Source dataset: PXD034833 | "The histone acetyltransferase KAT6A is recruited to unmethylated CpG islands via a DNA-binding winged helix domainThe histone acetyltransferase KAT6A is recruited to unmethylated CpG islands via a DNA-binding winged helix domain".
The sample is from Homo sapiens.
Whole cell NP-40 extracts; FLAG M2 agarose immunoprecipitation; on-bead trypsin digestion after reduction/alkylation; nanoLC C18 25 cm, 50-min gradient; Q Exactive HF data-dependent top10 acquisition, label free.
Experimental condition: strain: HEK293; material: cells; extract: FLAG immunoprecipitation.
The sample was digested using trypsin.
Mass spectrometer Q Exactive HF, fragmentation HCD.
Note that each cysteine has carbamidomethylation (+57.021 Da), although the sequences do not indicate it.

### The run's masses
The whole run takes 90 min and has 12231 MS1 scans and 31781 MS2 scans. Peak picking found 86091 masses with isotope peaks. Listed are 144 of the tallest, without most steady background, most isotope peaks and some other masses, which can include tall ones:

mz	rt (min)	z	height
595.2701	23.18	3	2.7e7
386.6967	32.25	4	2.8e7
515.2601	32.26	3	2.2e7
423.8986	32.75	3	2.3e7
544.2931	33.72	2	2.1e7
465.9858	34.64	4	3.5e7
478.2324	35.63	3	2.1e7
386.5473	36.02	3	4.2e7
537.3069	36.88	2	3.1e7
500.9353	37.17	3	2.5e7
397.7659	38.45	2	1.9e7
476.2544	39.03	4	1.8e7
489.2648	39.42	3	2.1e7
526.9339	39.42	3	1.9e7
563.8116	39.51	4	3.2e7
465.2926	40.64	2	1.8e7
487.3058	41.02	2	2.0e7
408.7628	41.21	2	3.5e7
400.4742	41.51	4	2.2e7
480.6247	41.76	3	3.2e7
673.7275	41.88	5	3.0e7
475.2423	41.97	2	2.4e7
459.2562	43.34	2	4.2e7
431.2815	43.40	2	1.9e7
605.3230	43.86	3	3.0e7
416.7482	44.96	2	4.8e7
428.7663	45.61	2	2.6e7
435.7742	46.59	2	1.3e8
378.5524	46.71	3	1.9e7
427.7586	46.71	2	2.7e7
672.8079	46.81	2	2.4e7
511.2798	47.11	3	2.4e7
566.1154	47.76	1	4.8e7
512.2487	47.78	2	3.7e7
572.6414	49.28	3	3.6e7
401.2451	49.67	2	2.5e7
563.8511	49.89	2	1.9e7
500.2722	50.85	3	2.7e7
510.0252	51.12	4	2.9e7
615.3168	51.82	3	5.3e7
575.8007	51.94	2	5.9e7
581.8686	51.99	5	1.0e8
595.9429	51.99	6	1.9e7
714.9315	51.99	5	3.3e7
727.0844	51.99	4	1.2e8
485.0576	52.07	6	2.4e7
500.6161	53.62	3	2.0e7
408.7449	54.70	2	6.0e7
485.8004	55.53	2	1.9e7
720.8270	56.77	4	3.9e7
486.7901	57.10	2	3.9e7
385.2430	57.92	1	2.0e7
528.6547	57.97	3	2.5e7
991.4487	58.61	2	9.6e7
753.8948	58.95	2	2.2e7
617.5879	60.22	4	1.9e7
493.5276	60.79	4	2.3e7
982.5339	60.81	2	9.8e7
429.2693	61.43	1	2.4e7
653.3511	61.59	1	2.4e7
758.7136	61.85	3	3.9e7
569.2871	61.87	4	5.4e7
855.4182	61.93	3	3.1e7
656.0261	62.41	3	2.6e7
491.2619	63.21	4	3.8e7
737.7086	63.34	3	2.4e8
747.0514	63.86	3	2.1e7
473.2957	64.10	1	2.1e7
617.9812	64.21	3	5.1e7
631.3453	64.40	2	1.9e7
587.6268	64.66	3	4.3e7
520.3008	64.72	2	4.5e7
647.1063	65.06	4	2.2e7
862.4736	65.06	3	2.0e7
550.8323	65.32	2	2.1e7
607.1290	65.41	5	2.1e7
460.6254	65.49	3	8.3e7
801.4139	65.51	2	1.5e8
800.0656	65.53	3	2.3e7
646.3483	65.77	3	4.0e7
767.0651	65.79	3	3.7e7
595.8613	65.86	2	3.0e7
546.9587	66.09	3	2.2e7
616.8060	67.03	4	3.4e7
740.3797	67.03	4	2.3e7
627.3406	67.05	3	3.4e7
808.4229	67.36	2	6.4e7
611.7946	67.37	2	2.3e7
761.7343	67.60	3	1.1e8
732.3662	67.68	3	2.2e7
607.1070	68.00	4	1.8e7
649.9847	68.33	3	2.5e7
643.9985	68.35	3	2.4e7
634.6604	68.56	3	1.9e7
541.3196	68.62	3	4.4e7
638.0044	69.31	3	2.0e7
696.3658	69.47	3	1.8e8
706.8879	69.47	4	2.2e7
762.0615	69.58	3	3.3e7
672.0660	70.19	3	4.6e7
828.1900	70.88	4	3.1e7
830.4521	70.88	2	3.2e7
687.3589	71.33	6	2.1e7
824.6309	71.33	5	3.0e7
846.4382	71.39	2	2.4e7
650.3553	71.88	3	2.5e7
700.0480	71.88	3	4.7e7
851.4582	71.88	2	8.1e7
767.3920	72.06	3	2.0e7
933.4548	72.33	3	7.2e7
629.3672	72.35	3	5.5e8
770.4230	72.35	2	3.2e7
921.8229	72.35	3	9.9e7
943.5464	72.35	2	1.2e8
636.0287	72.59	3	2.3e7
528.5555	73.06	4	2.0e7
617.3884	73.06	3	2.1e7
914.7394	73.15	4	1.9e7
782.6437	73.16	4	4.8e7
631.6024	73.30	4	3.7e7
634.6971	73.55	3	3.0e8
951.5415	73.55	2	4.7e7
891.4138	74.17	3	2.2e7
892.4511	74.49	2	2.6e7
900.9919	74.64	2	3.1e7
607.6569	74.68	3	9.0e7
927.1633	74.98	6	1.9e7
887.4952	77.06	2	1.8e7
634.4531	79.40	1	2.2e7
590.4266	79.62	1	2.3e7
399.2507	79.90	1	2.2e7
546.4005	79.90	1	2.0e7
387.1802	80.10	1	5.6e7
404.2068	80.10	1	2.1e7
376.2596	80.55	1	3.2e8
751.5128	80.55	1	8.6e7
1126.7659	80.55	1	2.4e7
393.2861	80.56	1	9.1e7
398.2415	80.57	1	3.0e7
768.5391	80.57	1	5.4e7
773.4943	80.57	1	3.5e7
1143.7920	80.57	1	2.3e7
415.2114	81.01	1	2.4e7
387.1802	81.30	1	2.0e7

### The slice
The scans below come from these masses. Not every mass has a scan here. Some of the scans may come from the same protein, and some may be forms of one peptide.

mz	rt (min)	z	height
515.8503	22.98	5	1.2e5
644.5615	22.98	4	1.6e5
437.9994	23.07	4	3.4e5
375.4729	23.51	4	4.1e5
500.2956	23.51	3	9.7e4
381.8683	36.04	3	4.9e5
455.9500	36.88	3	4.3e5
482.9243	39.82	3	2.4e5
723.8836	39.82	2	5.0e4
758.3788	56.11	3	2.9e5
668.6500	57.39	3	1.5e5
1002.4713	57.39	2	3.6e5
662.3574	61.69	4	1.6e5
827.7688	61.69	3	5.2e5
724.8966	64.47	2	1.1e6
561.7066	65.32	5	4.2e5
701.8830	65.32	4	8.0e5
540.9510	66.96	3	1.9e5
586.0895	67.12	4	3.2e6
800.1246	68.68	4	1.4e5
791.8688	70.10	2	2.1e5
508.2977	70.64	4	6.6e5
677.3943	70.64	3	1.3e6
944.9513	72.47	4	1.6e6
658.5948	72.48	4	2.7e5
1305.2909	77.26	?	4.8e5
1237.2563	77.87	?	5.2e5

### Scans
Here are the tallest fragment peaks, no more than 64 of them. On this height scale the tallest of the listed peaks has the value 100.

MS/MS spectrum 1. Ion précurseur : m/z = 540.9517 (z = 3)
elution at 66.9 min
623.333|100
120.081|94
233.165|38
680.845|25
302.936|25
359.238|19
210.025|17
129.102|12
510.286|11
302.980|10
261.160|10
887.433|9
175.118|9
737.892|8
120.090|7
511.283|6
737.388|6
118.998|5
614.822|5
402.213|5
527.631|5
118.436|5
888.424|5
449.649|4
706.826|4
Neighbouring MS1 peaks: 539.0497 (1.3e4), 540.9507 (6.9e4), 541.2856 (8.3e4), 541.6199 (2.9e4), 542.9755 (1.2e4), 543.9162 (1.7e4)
Fragment assignments: y1+ (175.118) | y3+ (359.238) | y8++ (510.286) | y10++ (623.333) | y11++ (680.845) | y12++ (737.388) | b2+ (261.160) | y10-NH3++ (614.822) | b7-H2O+ (887.433) | b7-NH3+ (888.424) | a2+ (233.165) | immonium F (120.081) | y12++ M+1 (737.892)
Shortlist:
* FLDPEFRELDLAR (confidence 0.99)

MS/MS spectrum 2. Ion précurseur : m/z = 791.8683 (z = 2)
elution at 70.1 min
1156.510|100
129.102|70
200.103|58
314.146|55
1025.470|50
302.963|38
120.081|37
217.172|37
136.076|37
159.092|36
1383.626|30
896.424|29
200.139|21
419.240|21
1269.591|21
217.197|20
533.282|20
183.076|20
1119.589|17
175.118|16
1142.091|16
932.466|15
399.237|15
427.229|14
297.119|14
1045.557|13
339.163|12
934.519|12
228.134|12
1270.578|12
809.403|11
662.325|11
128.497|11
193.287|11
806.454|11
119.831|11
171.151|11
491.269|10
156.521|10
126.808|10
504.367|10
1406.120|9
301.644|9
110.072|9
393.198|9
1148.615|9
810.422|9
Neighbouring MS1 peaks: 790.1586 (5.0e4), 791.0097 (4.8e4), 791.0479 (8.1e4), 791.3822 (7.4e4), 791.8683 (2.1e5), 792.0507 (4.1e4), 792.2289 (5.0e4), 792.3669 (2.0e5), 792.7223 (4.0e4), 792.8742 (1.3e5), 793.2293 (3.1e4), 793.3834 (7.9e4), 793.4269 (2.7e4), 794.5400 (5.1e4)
Fragment assignments: y1+ (175.118) | y3+ (419.240) | y4+ (533.282) | y5+ (662.325) | y7+ (896.424) | y8+ (1025.470) | y9+ (1156.510) | y10+ (1269.591) | y11+ (1383.626) | b2+ (200.103) | b3+ (314.146) | b4+ (427.229) | b2-NH3+ (183.076) | b3-NH3+ (297.119) | a4+ (399.237) | internal NI-CO (200.139) | internal NI (228.134) | immonium F (120.081)
Shortlist:
* AQNIMESFENPFR (confidence 0.99)

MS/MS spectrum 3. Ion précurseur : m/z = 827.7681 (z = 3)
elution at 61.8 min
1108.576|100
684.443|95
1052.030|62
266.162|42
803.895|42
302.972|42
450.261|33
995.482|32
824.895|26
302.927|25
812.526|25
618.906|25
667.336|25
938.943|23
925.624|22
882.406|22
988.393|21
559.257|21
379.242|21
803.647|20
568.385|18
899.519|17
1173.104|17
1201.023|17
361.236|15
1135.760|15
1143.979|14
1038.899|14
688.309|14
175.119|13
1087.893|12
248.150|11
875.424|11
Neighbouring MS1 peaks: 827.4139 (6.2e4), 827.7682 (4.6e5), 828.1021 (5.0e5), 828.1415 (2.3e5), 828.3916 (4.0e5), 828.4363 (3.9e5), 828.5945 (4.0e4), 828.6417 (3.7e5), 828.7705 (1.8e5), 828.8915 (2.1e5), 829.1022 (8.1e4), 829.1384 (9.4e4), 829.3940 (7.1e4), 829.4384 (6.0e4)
Fragment assignments: y1+ (175.119) | y8+ (899.519) | y8++ (450.261) | y12++ (667.336) | y15++ (824.895) | y16++ (882.406) | y17++ (938.943) | y18++ (995.482) | y19++ (1052.030) | y20++ (1108.576) | b2+ (266.162) | b3+ (379.242) | b2-H2O+ (248.150) | b3-H2O+ (361.236)
Shortlist:
* HKIIILDEADSMTDGAQQALRR (confidence 0.90)

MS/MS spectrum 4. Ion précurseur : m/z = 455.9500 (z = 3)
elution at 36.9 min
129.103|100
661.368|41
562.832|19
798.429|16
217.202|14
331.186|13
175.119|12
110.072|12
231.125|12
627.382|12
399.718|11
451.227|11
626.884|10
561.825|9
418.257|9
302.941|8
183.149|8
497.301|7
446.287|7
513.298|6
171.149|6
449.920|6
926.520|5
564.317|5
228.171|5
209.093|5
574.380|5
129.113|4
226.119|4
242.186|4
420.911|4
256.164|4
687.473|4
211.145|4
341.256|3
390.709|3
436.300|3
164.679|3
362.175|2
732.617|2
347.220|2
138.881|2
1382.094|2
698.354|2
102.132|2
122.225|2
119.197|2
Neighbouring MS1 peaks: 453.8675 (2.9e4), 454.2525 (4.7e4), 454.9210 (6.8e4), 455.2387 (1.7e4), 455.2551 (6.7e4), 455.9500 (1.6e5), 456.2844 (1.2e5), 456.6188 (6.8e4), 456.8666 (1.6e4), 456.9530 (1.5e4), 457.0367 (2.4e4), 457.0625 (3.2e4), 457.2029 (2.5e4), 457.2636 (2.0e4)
Fragment assignments: y1+ (175.119) | y3+ (451.227) | y3++ (226.119) | y4+ (564.317) | y5+ (661.368) | y5++ (331.186) | y6+ (798.429) | y6++ (399.718) | y7+ (926.520) | y8++ (513.298) | y9++ (562.832) | y10++ (626.884) | y10+++ (418.257) | b2+ (242.186) | b3+ (341.256) | y6-H2O++ (390.709) | b6-H2O+ (687.473) | internal PI-CO (183.149) | internal PI (211.145) | internal KV (228.171) | immonium H (110.072) | immonium R (129.113) | y10++ M+1 (627.382)
Shortlist:
* IKVVKHPIFER (confidence 0.99)

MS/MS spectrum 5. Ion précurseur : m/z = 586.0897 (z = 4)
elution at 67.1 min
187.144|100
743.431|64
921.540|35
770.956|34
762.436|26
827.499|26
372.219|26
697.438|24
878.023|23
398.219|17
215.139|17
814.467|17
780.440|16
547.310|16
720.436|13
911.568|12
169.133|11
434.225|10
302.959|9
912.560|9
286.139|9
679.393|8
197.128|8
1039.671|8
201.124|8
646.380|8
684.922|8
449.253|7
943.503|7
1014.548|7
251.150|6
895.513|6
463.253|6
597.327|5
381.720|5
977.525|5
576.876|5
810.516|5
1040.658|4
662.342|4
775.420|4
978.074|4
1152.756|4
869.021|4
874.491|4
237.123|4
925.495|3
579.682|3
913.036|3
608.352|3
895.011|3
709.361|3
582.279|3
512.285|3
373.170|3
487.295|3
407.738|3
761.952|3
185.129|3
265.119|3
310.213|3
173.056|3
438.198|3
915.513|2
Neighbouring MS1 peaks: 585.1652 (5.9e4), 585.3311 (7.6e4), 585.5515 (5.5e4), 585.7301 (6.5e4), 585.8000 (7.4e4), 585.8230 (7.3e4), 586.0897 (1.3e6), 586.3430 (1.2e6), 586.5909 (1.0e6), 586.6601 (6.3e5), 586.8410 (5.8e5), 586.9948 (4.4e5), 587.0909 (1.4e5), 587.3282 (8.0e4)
Fragment assignments: y4+ (487.295) | y6+ (697.438) | y7+ (810.516) | y8+ (911.568) | y9+ (1039.671) | y10+ (1152.756) | y10++ (576.876) | y12++ (684.922) | y13++ (720.436) | y14++ (770.956) | y15++ (827.499) | y16++ (878.023) | y17++ (921.540) | y18++ (978.074) | b2+ (215.139) | y14-H2O++ (761.952) | y14-NH3++ (762.436) | y16-H2O++ (869.021) | y17-NH3++ (913.036) | b2-H2O+ (197.128) | a2+ (187.144) | internal GD (173.056) | internal LS (201.124) | internal IGD (286.139) | internal GDLS (373.170)
Shortlist:
* TIGDLSTLTASEIKTLPIRSPK (confidence 0.99)
Likely co-fragmented peptide: IHFPLATYAPVISAEK/3 at m/z 586.33, with b2+ (251.150) | b3+ (398.219) | y4+ (434.225) | y5+ (547.310) | b5+ (608.352) | y6+ (646.380) | b6+ (679.393) | y7+ (743.431) | b7+ (780.440) | y8+ (814.467) | b8+ (943.503) | y9+ (977.525) | b9+ (1014.548)

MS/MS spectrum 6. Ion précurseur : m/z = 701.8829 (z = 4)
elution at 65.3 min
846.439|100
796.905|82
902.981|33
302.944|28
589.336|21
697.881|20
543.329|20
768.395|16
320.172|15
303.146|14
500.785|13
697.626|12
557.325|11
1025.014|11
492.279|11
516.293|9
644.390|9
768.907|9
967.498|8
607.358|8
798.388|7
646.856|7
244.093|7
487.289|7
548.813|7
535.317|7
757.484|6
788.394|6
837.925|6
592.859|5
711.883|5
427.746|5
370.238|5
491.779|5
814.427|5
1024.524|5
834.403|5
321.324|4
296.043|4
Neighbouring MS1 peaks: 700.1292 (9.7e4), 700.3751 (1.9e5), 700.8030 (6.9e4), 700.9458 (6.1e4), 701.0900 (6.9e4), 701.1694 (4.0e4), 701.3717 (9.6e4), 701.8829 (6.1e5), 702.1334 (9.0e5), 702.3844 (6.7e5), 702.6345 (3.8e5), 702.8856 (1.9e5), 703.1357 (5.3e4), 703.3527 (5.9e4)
Fragment assignments: y10++ (589.336) | y11++ (646.856) | y13++ (768.395) | y14++ (796.905) | y15++ (846.439) | y16++ (902.981) | y17++ (967.498) | y18++ (1024.524) | b2+ (320.172) | b4+ (516.293) | b5+ (644.390) | b8++ (500.785) | b9++ (557.325) | b14++ (814.427) | y14-NH3++ (788.394) | y15-NH3++ (837.925) | b2-NH3+ (303.146) | b6-H2O++ (370.238) | b7-NH3++ (427.746) | b8-H2O++ (491.779) | b9-NH3++ (548.813) | precursor-NH3++++ (697.626) | internal NE (244.093) | precursor-NH3++++ M+1 (697.881)
Shortlist:
* YRPVKLNEIVGNEDTVSRLEVFAR (confidence 0.90)

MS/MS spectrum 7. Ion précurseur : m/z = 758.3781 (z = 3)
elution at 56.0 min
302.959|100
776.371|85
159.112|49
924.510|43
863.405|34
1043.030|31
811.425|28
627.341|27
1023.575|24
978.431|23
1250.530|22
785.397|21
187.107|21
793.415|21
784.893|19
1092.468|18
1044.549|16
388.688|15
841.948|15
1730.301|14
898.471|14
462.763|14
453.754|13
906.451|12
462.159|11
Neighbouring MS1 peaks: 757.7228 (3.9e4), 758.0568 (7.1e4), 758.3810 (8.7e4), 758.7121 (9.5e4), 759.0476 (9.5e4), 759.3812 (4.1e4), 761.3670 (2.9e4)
Fragment assignments: y7+ (776.371) | y7++ (388.688) | y8+ (863.405) | y9+ (978.431) | y10+ (1092.468) | y12+ (1250.530) | b5+ (627.341) | b7+ (811.425) | b8+ (924.510) | b8++ (462.763) | b9+ (1023.575) | b7-H2O+ (793.415) | b8-H2O++ (453.754) | internal VS-CO (159.112) | internal VS (187.107)
Shortlist:
* LRELDPSLVSANDSPSGMQTR (confidence 0.90)

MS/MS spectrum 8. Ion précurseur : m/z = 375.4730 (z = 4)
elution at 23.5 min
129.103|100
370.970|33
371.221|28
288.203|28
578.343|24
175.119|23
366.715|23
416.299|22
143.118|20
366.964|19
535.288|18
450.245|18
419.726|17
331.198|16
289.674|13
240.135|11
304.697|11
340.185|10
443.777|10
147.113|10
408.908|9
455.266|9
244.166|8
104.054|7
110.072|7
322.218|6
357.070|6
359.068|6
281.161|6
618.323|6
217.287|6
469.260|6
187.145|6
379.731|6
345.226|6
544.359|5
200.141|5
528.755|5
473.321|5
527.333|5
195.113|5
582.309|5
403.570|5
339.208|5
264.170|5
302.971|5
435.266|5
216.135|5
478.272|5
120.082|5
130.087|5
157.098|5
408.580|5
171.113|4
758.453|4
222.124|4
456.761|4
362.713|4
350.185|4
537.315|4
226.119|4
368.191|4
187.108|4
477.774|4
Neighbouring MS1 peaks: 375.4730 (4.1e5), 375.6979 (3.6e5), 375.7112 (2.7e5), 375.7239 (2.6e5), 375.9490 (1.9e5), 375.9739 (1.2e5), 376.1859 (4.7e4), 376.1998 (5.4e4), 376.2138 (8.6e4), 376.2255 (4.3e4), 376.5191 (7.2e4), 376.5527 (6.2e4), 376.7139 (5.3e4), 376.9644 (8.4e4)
Fragment assignments: y1+ (175.119) | y2+ (288.203) | y3+ (416.299) | y4+ (544.359) | y5++ (322.218) | y6+ (758.453) | y6++ (379.731) | y7++ (443.777) | b6++ (371.221) | b8++ (478.272) | y3-NH3++ (200.141) | y4-NH3+ (527.333) | y4-NH3++ (264.170) | y7-NH3++ (435.266) | b2-H2O+ (240.135) | b3-H2O+ (368.191) | b7-H2O++ (419.726) | b8-H2O++ (469.260) | precursor-H2O++++ (370.970)
Shortlist:
* EKQQVKDVQKLR (confidence 0.99)

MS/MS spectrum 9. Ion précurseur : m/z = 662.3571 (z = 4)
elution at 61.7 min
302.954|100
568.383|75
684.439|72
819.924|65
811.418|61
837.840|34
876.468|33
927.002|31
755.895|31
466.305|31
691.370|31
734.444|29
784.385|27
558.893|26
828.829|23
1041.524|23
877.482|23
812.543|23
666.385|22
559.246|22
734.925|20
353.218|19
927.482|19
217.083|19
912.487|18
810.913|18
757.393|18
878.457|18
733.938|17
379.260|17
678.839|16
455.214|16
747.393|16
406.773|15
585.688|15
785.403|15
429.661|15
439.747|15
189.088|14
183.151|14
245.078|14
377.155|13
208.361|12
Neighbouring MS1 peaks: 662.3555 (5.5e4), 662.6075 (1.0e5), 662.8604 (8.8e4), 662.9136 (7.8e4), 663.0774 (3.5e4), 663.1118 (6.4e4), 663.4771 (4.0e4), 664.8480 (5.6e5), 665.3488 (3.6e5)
Fragment assignments: y7+ (784.385) | y8+ (912.487) | y9+ (1041.524) | y12++ (691.370) | y13++ (755.895) | y14++ (819.924) | y15++ (876.468) | y16++ (927.002) | b3+ (353.218) | b4+ (466.305) | b6+ (666.385) | y13-NH3++ (747.393) | y14-H2O++ (810.913) | y14-NH3++ (811.418) | b8-H2O+ (877.482) | b8-NH3+ (878.457)
Shortlist:
* [Gln->pyro-Glu]-QKLIAEQTLQENLIEKGSNLHEK (confidence 0.99)

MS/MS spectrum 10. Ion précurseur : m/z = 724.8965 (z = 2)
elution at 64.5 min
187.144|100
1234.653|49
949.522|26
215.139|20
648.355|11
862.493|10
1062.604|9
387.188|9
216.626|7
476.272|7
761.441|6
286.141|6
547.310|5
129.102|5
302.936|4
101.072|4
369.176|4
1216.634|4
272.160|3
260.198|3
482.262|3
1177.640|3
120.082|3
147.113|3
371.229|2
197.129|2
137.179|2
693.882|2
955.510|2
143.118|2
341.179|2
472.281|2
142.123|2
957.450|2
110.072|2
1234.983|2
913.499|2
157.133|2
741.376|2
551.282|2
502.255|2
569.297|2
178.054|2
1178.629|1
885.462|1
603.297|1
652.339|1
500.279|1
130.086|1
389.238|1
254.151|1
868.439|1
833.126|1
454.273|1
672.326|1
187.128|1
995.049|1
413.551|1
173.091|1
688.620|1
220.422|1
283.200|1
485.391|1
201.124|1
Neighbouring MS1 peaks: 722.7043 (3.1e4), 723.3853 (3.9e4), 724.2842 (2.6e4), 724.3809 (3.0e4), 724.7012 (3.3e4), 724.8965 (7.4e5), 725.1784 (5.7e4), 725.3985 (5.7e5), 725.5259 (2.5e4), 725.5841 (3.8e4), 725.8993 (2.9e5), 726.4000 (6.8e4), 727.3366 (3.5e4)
Fragment assignments: y1+ (147.113) | y2+ (260.198) | y3+ (389.238) | y4+ (476.272) | y5+ (547.310) | y6+ (648.355) | y7+ (761.441) | y8+ (862.493) | y9+ (949.522) | y10+ (1062.604) | y11+ (1177.640) | y12+ (1234.653) | b2+ (215.139) | b3+ (272.160) | b4+ (387.188) | y1-H2O+ (129.102) | y1-NH3+ (130.086) | y3-H2O+ (371.229) | y12-H2O+ (1216.634) | b2-H2O+ (197.129) | b3-H2O+ (254.151) | b4-H2O+ (369.176) | b5-H2O+ (482.262) | b6-H2O+ (569.297) | b10-H2O+ (955.510) | a2+ (187.144) | internal TA (173.091) | internal LS (201.124) | internal IGD (286.141)
Shortlist:
* TIGDLSTLTASEIK (confidence 0.99)

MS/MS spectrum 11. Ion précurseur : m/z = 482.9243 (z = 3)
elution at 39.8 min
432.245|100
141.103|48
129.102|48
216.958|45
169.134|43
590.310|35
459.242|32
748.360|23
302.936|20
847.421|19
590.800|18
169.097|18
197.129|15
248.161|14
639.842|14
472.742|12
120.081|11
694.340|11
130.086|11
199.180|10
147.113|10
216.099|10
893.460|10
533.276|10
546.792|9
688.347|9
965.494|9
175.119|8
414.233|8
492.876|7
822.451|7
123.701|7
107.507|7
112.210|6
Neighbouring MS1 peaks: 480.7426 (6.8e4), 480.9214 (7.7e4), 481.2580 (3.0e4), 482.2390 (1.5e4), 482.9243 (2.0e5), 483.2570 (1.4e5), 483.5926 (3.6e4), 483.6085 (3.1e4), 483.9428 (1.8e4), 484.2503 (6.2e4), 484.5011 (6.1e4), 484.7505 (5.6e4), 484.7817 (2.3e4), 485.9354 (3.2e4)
Fragment assignments: y1+ (147.113) | y2+ (248.161) | y4+ (432.245) | y6+ (694.340) | y7+ (822.451) | y8+ (893.460) | y10++ (546.792) | y11++ (590.310) | y12++ (639.842) | b2+ (169.097) | y1-H2O+ (129.102) | y1-NH3+ (130.086) | y4-H2O+ (414.233) | a2+ (141.103) | internal PV-CO (169.134) | internal PV (197.129) | internal SQ (216.099) | immonium F (120.081)
Shortlist:
* APVSQAAKFDPSTK (confidence 0.99)

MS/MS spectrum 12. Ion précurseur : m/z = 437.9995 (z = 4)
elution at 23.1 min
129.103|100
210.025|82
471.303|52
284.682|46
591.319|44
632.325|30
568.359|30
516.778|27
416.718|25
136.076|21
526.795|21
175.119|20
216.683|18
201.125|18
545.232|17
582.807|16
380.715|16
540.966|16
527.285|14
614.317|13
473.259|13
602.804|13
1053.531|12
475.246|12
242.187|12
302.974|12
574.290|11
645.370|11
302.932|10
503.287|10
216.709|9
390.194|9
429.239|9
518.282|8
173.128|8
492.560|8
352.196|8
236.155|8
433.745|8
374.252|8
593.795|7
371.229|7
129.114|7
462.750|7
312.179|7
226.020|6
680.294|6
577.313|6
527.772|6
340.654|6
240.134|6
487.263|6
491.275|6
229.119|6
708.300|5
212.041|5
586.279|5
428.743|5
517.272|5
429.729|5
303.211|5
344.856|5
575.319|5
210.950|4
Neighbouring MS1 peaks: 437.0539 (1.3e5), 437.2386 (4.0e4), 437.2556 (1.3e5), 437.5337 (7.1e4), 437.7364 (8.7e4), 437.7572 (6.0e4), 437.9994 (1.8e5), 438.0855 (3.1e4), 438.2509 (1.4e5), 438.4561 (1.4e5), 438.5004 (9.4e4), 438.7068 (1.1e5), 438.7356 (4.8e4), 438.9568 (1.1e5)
Fragment assignments: y1+ (175.119) | y2+ (303.211) | y3+ (374.252) | y4+ (471.303) | y4++ (236.155) | y5+ (568.359) | y5++ (284.682) | y14+++ (540.966) | b8++ (491.275) | b9++ (526.795) | b10++ (591.319) | b9-NH3++ (518.282) | b10-NH3++ (582.807) | precursor-NH3++++ (433.745) | immonium R (129.114)
Shortlist:
* KPKRNEIDAEPPAKR (confidence 0.99)

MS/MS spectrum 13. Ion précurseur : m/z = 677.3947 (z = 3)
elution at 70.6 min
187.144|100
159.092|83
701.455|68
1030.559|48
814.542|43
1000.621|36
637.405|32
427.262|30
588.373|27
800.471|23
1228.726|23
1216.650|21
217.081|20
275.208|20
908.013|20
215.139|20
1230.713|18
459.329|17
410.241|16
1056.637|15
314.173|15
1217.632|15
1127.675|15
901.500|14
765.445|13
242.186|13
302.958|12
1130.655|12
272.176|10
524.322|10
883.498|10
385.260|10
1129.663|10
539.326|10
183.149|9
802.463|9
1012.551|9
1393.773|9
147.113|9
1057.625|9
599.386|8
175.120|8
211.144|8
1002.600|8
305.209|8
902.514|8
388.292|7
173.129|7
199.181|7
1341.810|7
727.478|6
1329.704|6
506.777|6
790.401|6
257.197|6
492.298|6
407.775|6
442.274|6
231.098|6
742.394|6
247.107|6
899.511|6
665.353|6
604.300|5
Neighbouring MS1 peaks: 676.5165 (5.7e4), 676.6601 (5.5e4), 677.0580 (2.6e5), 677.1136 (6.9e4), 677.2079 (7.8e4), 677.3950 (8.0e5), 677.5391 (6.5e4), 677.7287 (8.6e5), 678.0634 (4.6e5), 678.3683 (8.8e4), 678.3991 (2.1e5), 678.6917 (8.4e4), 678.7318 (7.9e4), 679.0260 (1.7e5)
Fragment assignments: y1+ (175.120) | y3+ (385.260) | y5+ (599.386) | y6+ (727.478) | y9+ (1056.637) | y10+ (1127.675) | y11+ (1228.726) | y12+ (1341.810) | y14++ (765.445) | y17++ (908.013) | b2+ (215.139) | y17-NH3++ (899.511) | a2+ (187.144)
Shortlist:
* TIGDLSTLTASEIKTLPIR at M+1 (confidence 0.90)

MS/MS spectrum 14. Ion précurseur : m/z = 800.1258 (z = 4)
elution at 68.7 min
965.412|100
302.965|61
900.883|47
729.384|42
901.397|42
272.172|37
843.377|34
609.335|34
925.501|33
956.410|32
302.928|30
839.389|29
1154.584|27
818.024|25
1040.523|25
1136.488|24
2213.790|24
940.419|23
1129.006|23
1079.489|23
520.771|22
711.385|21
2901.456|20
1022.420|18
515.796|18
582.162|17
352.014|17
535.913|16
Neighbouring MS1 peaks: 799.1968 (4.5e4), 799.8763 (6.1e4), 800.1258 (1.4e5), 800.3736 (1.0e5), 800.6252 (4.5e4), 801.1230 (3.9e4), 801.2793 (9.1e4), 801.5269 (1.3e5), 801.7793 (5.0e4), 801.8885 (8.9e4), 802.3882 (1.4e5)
Fragment assignments: y5+ (609.335) | y7+ (839.389) | y8+ (940.419) | y14++ (843.377) | y15++ (900.883) | y16++ (965.412) | y19++ (1136.488) | b7+ (729.384) | b9+ (925.501) | b10+ (1040.523) | b10++ (520.771) | b11+ (1154.584) | b20++ (1129.006) | y16-H2O++ (956.410) | b7-H2O+ (711.385)
Shortlist:
* LSDRLGSPVDNLEDMDRDDLTDDSVFTR at M+1 (confidence 0.90)

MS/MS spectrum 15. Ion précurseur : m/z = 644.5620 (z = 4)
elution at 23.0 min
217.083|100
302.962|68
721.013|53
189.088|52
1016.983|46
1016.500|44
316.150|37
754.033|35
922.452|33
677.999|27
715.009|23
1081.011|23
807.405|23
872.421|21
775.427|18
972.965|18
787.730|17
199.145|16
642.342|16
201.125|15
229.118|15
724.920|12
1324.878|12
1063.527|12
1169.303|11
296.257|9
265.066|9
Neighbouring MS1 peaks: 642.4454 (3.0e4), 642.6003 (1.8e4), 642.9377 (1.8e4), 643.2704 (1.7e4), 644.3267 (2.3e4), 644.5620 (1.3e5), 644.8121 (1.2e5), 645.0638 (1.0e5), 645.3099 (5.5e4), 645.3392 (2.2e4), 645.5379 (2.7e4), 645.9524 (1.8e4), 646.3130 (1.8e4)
Fragment assignments: y10++ (642.342) | y13++ (807.405) | y15++ (922.452) | y16++ (972.965) | y17++ (1016.500) | y17+++ (677.999) | y18++ (1081.011) | y18+++ (721.013) | y19+++ (754.033) | b2+ (217.083) | b3+ (316.150) | a2+ (189.088) | internal VV (199.145) | internal EV-CO (201.125) | internal EV (229.118)
Shortlist:
* SEVVESTTESQDKENSHQKKER (confidence 0.90)

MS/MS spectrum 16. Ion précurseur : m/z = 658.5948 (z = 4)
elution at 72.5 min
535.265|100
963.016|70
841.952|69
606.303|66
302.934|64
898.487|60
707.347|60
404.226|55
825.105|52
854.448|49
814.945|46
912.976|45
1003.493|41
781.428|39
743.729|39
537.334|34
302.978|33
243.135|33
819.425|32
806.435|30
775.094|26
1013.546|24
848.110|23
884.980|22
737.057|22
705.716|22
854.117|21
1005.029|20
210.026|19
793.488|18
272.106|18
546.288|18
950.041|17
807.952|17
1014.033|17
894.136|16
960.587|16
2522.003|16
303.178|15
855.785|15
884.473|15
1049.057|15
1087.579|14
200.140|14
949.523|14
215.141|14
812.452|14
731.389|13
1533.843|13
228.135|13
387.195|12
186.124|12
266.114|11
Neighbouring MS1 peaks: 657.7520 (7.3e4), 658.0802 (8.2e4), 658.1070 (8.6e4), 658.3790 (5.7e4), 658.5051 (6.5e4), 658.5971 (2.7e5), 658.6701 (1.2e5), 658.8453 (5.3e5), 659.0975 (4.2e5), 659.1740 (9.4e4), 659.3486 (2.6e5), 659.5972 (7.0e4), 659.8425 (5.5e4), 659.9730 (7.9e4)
Fragment assignments: y2+ (303.178) | y3+ (404.226) | y4+ (535.265) | y5+ (606.303) | y6+ (707.347) | y14++ (814.945) | y19+++ (743.729) | y20+++ (781.428) | y21+++ (825.105) | y22+++ (854.117) | b9+ (1003.493) | b14++ (806.435) | b15++ (841.952) | b16++ (898.487) | b17++ (963.016) | b18++ (1013.546) | b19++ (1049.057) | y3-NH3+ (387.195) | b3-H2O+ (272.106) | b18-NH3++ (1005.029) | internal IT (215.141) | internal EI (243.135) | y22+++ M+1 (854.448)
Shortlist:
* ASMLDITRDPLREIALETAMTQR (confidence 0.99)

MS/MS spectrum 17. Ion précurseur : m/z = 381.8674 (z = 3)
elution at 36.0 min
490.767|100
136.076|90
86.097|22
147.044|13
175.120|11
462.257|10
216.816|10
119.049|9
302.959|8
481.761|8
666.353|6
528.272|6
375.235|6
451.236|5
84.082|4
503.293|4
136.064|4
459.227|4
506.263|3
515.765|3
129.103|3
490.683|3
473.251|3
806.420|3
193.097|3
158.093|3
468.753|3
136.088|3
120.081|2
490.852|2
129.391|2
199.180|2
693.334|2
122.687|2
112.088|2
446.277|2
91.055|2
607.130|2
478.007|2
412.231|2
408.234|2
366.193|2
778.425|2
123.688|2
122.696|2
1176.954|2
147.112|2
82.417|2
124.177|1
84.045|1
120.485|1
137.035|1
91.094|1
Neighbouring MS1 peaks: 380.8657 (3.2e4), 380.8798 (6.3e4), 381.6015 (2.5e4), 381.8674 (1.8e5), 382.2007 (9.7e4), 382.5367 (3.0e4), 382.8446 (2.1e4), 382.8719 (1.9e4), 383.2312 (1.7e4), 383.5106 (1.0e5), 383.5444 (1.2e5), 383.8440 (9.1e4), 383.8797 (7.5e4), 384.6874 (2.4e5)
Fragment assignments: y1+ (175.120) | y3+ (375.235) | y4+ (446.277) | y5+ (503.293) | y6+ (666.353) | y8++ (462.257) | y9++ (490.767) | y1-NH3+ (158.093) | y9-H2O++ (481.761) | a2+ (193.097) | immonium L/I (86.097) | immonium R-NH3 (112.088) | immonium Y (136.076)
Shortlist:
* YGTRYGASLR (confidence 0.99)

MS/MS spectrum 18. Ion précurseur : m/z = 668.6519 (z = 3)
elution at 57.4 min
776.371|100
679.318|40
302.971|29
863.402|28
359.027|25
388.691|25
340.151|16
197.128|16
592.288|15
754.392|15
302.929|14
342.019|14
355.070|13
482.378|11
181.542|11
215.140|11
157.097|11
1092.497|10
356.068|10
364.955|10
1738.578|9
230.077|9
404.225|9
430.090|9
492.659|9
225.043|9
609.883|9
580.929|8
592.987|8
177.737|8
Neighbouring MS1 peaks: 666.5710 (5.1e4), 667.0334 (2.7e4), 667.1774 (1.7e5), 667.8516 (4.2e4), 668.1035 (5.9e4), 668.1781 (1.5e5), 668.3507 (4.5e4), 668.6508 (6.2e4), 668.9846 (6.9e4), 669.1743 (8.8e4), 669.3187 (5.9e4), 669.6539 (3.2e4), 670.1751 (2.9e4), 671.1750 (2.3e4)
Compared with scan 7, this peptide measures about 269.18 Da lighter. Shared peaks include scan 7's y7+, y7++ and y8+. Moved by the same mass: that scan's b9+ to 754.392 (b7+ here).
Fragment assignments: y3+ (404.225) | y5+ (592.288) | y6+ (679.318) | y7+ (776.371) | y7++ (388.691) | y8+ (863.402) | b7+ (754.392) | b3-H2O+ (340.151) | a2+ (215.140) | internal ND (230.077)
Shortlist:
* ELDPSLVSANDSPSGMQTR (confidence 0.90)

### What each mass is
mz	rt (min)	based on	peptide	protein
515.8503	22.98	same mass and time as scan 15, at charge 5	SEVVESTTESQDKENSHQKKER	RIF1
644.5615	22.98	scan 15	SEVVESTTESQDKENSHQKKER	RIF1
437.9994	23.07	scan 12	KPKRNEIDAEPPAKR	BRIX1
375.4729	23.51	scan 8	EKQQVKDVQKLR	BRIX1
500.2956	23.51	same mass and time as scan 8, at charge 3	EKQQVKDVQKLR	BRIX1
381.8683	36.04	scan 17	YGTRYGASLR	RPL37A
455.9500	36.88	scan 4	IKVVKHPIFER	DNAJB11
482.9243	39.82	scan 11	APVSQAAKFDPSTK	EXOSC10
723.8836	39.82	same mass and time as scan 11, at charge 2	APVSQAAKFDPSTK	EXOSC10
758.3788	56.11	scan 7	LRELDPSLVSANDSPSGMQTR	RIF1
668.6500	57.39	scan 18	ELDPSLVSANDSPSGMQTR	RIF1
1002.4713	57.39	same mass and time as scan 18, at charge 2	ELDPSLVSANDSPSGMQTR	RIF1
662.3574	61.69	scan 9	[Gln->pyro-Glu]-QKLIAEQTLQENLIEKGSNLHEK	RIF1
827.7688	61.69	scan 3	HKIIILDEADSMTDGAQQALRR	RFC2
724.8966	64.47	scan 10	TIGDLSTLTASEIK	RIF1
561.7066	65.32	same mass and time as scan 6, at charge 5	YRPVKLNEIVGNEDTVSRLEVFAR	RFC2
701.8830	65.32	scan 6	YRPVKLNEIVGNEDTVSRLEVFAR	RFC2
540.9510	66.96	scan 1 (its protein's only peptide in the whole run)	FLDPEFRELDLAR	ZNF318 (rests on one peptide)
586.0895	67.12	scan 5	TIGDLSTLTASEIKTLPIRSPK	RIF1
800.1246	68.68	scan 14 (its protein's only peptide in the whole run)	LSDRLGSPVDNLEDMDRDDLTDDSVFTR at M+1	ZNF318 (rests on one peptide)
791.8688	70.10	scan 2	AQNIMESFENPFR	EXOSC10
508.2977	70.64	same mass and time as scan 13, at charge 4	TIGDLSTLTASEIKTLPIR at M+1	RIF1
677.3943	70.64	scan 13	TIGDLSTLTASEIKTLPIR at M+1	RIF1
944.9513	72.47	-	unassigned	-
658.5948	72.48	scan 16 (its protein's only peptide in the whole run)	ASMLDITRDPLREIALETAMTQR	PTPN13 (rests on one peptide)
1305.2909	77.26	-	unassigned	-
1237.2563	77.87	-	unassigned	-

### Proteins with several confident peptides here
- Scans 1 and 14: 2 peptides of Zinc finger protein 318 (ZNF318, Q5VUA4). These scans cover residues 167-194 and 310-322 of its 2279 residues.
- Scans 2 and 11: 2 peptides of Exosome complex component 10 (EXOSC10, Q01780). These scans cover residues 681-693 and 703-716 of its 885 residues.
- Scans 3 and 6: 2 peptides of Replication factor C subunit 2 (RFC2, P35250). These scans cover residues 42-65 and 135-156 of its 354 residues.
- Scans 5, 7, 9, 10, 13, 15 and 18: 7 peptides of Telomere-associated protein RIF1 (RIF1, Q5UIP0). These scans cover residues 1422-1443, 1466-1488, 2148-2168 and 2329-2350 of its 2472 residues.
- Scans 8 and 12: 2 peptides of Ribosome biogenesis protein BRX1 homolog (BRIX1, Q8TDN6). These scans cover residues 18-32 and 279-290 of its 353 residues.